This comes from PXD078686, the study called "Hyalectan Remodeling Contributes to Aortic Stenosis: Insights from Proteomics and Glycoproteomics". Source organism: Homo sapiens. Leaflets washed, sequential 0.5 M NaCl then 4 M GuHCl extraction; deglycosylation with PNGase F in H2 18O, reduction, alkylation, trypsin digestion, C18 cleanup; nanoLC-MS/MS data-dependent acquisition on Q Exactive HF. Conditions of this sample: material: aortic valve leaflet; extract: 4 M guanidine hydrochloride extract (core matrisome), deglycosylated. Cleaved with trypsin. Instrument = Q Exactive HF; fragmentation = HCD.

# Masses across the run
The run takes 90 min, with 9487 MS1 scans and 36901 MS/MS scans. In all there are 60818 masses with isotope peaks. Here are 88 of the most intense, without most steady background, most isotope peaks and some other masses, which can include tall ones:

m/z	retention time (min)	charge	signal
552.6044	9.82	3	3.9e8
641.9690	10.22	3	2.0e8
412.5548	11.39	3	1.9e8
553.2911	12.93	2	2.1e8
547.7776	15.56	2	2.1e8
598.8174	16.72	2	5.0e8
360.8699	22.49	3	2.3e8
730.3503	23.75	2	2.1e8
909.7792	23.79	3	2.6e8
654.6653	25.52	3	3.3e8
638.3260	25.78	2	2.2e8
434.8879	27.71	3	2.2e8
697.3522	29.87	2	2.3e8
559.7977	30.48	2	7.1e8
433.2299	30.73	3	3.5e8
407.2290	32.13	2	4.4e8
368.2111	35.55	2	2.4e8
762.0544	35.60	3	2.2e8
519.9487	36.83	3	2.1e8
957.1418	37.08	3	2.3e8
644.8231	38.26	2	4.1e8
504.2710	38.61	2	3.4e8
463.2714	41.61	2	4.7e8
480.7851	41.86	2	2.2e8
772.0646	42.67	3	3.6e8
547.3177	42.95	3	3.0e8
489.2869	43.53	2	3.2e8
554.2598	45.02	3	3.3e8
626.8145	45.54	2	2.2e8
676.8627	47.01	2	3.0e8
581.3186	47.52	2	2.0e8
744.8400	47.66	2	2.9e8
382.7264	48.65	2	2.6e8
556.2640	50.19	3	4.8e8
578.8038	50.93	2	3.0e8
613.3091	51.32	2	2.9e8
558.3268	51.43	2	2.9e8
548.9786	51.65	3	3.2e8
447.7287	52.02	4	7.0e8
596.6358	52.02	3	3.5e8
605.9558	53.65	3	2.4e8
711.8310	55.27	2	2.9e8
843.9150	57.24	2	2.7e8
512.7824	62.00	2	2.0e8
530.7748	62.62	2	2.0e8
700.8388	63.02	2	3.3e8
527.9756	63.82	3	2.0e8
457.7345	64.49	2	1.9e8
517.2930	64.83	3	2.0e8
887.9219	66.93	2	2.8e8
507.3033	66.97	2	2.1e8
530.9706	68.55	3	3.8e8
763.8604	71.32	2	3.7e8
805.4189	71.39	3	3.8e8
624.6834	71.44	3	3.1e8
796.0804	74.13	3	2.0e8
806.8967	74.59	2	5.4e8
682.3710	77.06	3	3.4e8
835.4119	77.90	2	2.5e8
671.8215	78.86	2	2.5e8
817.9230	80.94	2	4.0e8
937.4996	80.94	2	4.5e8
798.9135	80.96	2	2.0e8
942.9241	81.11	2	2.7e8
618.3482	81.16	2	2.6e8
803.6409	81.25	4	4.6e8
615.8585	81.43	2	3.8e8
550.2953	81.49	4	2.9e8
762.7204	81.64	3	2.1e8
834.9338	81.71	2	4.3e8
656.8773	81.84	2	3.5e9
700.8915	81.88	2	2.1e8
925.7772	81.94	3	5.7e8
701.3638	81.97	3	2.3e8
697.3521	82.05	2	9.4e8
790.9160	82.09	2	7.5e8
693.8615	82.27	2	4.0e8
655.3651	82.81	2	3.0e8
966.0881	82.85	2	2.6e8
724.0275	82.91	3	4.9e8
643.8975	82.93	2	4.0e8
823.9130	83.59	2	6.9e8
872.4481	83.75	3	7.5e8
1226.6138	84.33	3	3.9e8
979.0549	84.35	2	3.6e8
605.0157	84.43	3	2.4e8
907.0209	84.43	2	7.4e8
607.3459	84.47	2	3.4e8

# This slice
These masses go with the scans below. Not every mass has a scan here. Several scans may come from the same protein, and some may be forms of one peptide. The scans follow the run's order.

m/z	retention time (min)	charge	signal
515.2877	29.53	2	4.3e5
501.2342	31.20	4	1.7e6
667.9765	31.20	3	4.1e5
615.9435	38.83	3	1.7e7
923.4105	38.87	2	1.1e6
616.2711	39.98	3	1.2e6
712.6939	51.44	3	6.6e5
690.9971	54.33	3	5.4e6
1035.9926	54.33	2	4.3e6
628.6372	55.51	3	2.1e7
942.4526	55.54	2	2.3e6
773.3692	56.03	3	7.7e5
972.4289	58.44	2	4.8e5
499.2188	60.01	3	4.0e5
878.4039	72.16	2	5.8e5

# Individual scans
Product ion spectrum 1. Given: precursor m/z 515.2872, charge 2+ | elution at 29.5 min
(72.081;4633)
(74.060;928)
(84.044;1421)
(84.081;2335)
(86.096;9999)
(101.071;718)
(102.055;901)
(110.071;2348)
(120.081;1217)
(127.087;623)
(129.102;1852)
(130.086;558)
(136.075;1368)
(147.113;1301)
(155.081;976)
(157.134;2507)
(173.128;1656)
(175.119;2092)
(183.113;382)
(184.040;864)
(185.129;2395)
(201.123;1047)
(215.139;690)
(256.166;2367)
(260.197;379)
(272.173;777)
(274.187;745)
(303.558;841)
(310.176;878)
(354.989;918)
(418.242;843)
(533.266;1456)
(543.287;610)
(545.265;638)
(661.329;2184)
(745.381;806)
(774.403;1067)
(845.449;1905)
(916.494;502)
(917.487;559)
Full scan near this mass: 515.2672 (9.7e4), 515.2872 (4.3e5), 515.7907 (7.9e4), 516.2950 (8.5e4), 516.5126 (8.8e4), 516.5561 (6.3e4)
Best hit: LAALQN[Deamidated]SVGR [very strong, 98%]
Annotation:
  72.081 imm V
  84.044 imm Q-NH3
  86.096 imm L/I
  101.071 imm Q
  157.134 a2
  175.119 y1
  185.129 b2
  256.166 b3
  418.242 y4
  533.266 y5
  661.329 y6
  845.449 y8
  916.494 y9

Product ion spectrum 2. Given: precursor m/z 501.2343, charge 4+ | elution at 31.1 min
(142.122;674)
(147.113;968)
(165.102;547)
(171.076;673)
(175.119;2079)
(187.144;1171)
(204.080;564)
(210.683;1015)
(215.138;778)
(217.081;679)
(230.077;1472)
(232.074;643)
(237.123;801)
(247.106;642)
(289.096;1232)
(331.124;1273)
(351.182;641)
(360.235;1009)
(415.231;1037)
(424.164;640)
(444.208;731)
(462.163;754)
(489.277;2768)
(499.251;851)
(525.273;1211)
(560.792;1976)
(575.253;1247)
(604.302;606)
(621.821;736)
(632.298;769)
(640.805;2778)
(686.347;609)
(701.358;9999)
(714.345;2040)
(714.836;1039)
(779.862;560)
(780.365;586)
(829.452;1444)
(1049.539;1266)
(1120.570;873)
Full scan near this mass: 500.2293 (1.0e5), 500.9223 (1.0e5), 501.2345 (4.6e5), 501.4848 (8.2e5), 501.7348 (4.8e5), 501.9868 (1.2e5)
Best hit: ITDNMFC[Carbamidomethyl]AGYKPDEGKR [very strong, 99%]
Annotation:
  175.119 y1
  187.144 a2
  204.080 C[Carbamidomethyl]A-CO internal
  215.138 b2
  217.081 TD internal
  230.077 DN internal
  232.074 C[Carbamidomethyl]A internal
  289.096 C[Carbamidomethyl]AG internal
  331.124 TDN internal
  351.182 y6(2+)
  360.235 y3
  415.231 y7(2+)
  444.208 b4
  462.163 TDNM internal
  489.277 y4
  525.273 y9(2+)
  560.792 y10(2+)
  575.253 b5
  604.302 y5
  632.298 y11-NH3(2+)
  640.805 y11(2+)
  701.358 y6
  714.345 y12(2+)
  779.862 y13(2+)
  780.365 y13(2+) M+1
  829.452 y7
  1049.539 y9
  1120.570 y10

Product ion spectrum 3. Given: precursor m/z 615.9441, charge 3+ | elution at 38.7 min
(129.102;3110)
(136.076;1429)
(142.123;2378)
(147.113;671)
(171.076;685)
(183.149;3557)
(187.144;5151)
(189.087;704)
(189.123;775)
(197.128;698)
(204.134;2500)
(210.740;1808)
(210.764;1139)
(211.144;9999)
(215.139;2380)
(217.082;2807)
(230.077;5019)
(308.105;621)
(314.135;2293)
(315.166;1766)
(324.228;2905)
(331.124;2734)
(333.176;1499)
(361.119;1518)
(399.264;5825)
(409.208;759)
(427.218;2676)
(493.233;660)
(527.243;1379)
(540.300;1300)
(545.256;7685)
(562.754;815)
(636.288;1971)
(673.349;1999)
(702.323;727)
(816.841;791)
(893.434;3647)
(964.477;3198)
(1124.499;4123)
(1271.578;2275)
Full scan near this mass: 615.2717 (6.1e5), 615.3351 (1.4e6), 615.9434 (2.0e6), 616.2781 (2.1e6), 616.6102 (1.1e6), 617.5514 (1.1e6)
Compared with scan 2, the neutral mass is about 156.10 Da lighter. The peaks in common include that scan's b2. Moved by the same mass: scan 2's y3 to 204.134 (y2 here), y4 to 333.176 (y3 here), y6 to 545.256 (y5 here), y7 to 673.349 (y6 here), y9 to 893.434 (y8 here).
Best hit: ITDNMFC[Carbamidomethyl]AGYKPDEGK [very strong, 99%]
Annotation:
  129.102 y1-H2O
  136.076 imm Y
  147.113 y1
  187.144 a2
  189.087 TD-CO internal
  197.128 b2-H2O
  204.134 y2
  215.139 b2
  217.082 TD internal
  230.077 DN internal
  308.105 FC[Carbamidomethyl] internal
  315.166 y3-H2O
  331.124 TDN internal
  333.176 y3
  361.119 DNM internal
  527.243 y5-H2O
  545.256 y5
  562.754 y10(2+)
  636.288 y11(2+)
  673.349 y6
  893.434 y8
  964.477 y9
  1124.499 y10
  1271.578 y11

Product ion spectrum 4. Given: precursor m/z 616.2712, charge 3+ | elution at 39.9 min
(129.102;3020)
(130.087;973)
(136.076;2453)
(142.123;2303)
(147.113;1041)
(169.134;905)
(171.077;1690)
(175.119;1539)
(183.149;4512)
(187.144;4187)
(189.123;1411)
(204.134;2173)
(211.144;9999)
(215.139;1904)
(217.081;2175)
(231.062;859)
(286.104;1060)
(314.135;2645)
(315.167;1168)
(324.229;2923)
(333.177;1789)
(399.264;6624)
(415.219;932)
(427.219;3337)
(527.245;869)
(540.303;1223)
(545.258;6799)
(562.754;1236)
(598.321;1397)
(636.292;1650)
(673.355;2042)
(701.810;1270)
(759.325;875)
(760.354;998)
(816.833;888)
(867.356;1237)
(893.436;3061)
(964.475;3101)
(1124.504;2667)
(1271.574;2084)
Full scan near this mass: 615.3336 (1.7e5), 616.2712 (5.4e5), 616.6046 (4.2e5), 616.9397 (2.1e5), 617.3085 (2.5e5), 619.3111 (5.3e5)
Against scan 3, the neutral mass is about 0.98 Da heavier. Shared peaks include scan 3's y5, y6, y8, y9, y10, y10(2+), y11 and y11(2+).
Best hit: ITDN[Deamidated]MFC[Carbamidomethyl]AGYKPDEGK [very strong, 99%]
Annotation:
  129.102 y1-H2O
  130.087 y1-NH3
  136.076 imm Y
  147.113 y1
  187.144 a2
  204.134 y2
  215.139 b2
  217.081 TD internal
  231.062 DN[Deamidated] internal
  315.167 y3-H2O
  333.177 y3
  527.245 y5-H2O
  545.258 y5
  562.754 y10(2+)
  636.292 y11(2+)
  673.355 y6
  701.810 y12(2+)
  759.325 y13(2+)
  816.833 y14(2+)
  867.356 y15(2+)
  893.436 y8
  964.475 y9
  1124.504 y10
  1271.574 y11

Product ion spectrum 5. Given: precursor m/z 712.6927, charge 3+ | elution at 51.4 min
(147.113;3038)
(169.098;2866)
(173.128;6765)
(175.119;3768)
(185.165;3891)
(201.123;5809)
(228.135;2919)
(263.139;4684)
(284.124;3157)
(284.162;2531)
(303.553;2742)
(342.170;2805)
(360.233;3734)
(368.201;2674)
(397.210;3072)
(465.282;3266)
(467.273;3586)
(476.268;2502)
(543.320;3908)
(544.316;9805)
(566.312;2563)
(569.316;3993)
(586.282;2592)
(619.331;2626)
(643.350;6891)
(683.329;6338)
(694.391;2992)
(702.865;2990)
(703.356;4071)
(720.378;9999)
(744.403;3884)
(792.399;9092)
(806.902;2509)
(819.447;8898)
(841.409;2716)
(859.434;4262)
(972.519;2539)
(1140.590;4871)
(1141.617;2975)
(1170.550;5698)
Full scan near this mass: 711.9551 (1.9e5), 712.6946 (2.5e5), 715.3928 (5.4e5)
Best hit: VGPDALPVSC[Carbamidomethyl]PALN[Deamidated]TPADGRK [strong, 90%]
Annotation:
  147.113 y1
  284.124 PDA internal
  284.162 PVS internal
  360.233 y3
  397.210 PDAL internal
  643.350 y6
  744.403 y7
  792.399 y15(2+)
  841.409 y8-H2O
  859.434 y8
  972.519 y9
  1140.590 y11

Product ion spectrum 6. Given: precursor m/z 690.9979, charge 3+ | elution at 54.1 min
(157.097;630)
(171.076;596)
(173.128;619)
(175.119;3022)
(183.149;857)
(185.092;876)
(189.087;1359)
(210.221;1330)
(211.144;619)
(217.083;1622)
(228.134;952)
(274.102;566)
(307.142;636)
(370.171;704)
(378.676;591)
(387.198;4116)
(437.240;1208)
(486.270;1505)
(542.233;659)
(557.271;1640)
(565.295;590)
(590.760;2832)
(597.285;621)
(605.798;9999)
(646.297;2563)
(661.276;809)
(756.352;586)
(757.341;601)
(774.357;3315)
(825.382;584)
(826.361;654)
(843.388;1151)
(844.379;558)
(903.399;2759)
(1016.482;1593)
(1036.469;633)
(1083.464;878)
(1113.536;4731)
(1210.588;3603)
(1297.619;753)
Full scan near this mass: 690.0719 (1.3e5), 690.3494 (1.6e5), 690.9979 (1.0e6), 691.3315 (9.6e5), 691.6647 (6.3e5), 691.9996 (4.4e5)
Best hit: SEGSSVNLSPPLEQC[Carbamidomethyl]VPDR [very strong, 99%]
Annotation:
  157.097 SP-CO internal
  175.119 y1
  183.149 PL-CO internal
  185.092 SP internal
  189.087 a2
  211.144 PL internal
  217.083 b2
  228.134 NL internal
  274.102 b3
  370.171 y3-NH3
  378.676 y6-H2O(2+)
  387.198 y3
  437.240 PPLE internal
  486.270 y4
  557.271 y9(2+)
  565.295 PPLEQ internal
  597.285 y10-NH3(2+)
  605.798 y10(2+)
  646.297 y5
  661.276 b7
  756.352 b8-H2O
  757.341 b8-NH3
  774.357 b8
  843.388 b9-H2O
  903.399 y7
  1016.482 y8
  1113.536 y9
  1210.588 y10
  1297.619 b13

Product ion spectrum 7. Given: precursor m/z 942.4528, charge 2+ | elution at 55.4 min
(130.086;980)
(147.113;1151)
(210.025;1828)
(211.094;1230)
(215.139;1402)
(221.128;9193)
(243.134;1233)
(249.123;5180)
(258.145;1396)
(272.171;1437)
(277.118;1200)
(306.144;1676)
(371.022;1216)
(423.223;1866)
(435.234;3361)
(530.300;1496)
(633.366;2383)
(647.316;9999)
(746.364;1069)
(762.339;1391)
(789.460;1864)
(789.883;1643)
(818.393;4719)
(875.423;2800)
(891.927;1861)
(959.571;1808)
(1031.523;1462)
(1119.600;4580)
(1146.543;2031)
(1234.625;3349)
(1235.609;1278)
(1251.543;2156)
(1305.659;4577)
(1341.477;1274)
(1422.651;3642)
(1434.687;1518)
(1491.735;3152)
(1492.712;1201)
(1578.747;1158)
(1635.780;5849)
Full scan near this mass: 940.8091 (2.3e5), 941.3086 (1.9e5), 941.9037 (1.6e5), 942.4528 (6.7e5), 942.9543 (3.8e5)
Best hit: TFGSGEADC[Carbamidomethyl]GLRPLFEK [very strong, 99%]
Annotation:
  130.086 y1-NH3
  147.113 y1
  221.128 a2
  249.123 b2
  258.145 y2-H2O
  277.118 FE internal
  306.144 b3
  423.223 y3
  633.366 y5
  746.364 y13(2+)
  789.460 y6
  789.883 y14(2+)
  818.393 y15(2+)
  891.927 y16(2+)
  959.571 y8
  1119.600 y9
  1234.625 y10
  1251.543 b12
  1305.659 y11
  1434.687 y12
  1491.735 y13
  1578.747 y14
  1635.780 y15

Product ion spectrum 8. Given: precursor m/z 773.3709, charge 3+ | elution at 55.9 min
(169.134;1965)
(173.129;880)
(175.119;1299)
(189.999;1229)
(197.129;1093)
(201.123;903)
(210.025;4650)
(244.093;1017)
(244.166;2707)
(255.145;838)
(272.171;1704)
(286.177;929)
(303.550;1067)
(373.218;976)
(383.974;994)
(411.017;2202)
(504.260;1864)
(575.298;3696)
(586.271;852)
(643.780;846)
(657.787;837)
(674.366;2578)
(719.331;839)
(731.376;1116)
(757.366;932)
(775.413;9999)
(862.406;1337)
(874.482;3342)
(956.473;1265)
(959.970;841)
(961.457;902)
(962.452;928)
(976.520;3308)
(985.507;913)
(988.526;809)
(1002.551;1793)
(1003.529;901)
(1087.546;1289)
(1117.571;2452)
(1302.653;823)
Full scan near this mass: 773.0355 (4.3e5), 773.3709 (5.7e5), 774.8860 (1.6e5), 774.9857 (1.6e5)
Best hit: RQECSIPVCGQDQVTVAMTPR [very strong, 99%]
Annotation:
  169.134 PV-CO internal
  173.129 SI-CO internal
  175.119 y1
  197.129 PV internal
  201.123 SI internal
  244.093 QD internal
  255.145 y2-NH3
  272.171 y2
  373.218 y3
  504.260 y4
  575.298 y5
  674.366 y6
  775.413 y7
  874.482 y8
  985.507 y9-NH3
  1117.571 y10
  1302.653 y12

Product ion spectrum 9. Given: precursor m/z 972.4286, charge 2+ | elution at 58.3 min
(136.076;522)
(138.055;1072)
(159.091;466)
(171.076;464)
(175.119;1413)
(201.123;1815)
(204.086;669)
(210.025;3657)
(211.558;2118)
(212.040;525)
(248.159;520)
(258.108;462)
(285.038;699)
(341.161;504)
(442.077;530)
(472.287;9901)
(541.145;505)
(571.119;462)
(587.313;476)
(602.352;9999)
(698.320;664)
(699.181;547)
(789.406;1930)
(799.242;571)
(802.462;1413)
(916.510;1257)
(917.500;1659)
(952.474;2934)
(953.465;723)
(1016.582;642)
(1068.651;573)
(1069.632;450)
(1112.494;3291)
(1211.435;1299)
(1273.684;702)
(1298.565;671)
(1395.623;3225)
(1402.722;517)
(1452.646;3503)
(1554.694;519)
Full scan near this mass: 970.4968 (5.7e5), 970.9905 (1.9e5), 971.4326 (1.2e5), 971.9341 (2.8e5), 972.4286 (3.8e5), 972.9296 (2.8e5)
Best hit: DSSTTGPWC[Carbamidomethyl]YTTDPTVR [very strong, 99%]
Annotation:
  136.076 imm Y
  159.091 imm W
  175.119 y1
  201.123 TV internal
  341.161 GPW internal
  472.287 y4
  587.313 y5
  698.320 y11(2+)
  789.406 y7
  952.474 y8
  1112.494 y9
  1298.565 y10
  1395.623 y11
  1452.646 y12

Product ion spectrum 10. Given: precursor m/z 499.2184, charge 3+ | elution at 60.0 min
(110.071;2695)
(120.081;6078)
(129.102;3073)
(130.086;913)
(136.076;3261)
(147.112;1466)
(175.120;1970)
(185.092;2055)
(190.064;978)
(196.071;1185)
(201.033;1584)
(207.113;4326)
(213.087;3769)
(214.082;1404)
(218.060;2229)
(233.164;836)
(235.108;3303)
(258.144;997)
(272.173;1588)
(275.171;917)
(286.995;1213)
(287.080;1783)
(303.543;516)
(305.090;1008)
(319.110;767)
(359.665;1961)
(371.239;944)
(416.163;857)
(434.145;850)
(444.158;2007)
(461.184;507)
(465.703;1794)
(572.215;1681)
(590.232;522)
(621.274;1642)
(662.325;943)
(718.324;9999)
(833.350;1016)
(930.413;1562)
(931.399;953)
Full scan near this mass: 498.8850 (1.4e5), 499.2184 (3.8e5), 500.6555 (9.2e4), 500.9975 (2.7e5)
Best hit: none found

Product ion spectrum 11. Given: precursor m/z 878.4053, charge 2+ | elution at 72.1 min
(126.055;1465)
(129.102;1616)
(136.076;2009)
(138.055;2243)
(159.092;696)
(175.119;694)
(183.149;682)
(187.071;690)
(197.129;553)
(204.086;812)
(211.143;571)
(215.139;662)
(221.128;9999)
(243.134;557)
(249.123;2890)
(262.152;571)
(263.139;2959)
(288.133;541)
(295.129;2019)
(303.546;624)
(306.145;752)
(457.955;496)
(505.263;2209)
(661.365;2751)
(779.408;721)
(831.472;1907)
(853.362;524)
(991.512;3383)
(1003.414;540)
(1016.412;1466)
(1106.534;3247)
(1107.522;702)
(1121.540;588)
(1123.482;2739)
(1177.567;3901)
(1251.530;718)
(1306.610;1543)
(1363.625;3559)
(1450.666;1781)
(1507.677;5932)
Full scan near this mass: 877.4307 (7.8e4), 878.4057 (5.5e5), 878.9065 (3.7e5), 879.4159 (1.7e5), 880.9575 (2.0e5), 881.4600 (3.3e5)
Compared with scan 7, this peptide measures about 128.10 Da lighter. Shared peaks include that scan's b2, b3 and b12. Moved by the same mass: that scan's y3 to 295.129 (y2 here), y5 to 505.263 (y4 here), y6 to 661.365 (y5 here), y8 to 831.472 (y7 here), y9 to 991.512 (y8 here).
Best hit: TFGSGEADC[Carbamidomethyl]GLRPLFE [very strong, 99%]
Annotation:
  183.149 PL-CO internal
  187.071 GE internal
  211.143 PL internal
  221.128 a2
  249.123 b2
  288.133 b3-H2O
  295.129 y2
  306.145 b3
  505.263 y4
  661.365 y5
  831.472 y7
  991.512 y8
  1106.534 y9
  1177.567 y10
  1251.530 b12
  1306.610 y11
  1363.625 y12
  1450.666 y13
  1507.677 y14

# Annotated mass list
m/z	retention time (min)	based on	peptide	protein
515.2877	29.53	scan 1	LAALQN[Deamidated]SVGR	FBLN7
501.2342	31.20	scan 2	ITDNMFC[Carbamidomethyl]AGYKPDEGKR	F2
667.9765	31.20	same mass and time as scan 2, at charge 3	ITDNMFC[Carbamidomethyl]AGYKPDEGKR	F2
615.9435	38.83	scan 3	ITDNMFC[Carbamidomethyl]AGYKPDEGK	F2
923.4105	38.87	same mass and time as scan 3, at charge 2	ITDNMFC[Carbamidomethyl]AGYKPDEGK	F2
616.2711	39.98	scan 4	ITDN[Deamidated]MFC[Carbamidomethyl]AGYKPDEGK	F2
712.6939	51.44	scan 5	VGPDALPVSC[Carbamidomethyl]PALN[Deamidated]TPADGRK	FBLN7
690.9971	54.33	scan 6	SEGSSVNLSPPLEQC[Carbamidomethyl]VPDR	F2
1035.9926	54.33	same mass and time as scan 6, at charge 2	SEGSSVNLSPPLEQC[Carbamidomethyl]VPDR	F2
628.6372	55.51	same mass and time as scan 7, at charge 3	TFGSGEADC[Carbamidomethyl]GLRPLFEK	F2
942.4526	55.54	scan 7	TFGSGEADC[Carbamidomethyl]GLRPLFEK	F2
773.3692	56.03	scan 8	RQECSIPVCGQDQVTVAMTPR	F2
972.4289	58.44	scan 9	DSSTTGPWC[Carbamidomethyl]YTTDPTVR	F2
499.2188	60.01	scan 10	unlabelled	-
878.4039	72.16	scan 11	TFGSGEADC[Carbamidomethyl]GLRPLFE	F2

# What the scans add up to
- Scans 1 and 5: 2 peptides of Fibulin-7 (FBLN7, Q53RD9). These scans cover residues 62-92 of its 439 residues.
- Scans 2, 3, 4, 6, 7, 8, 9 and 11: 7 peptides of Prothrombin (F2, P00734). These scans cover residues 161-217, 328-344 and 544-560 of its 622 residues.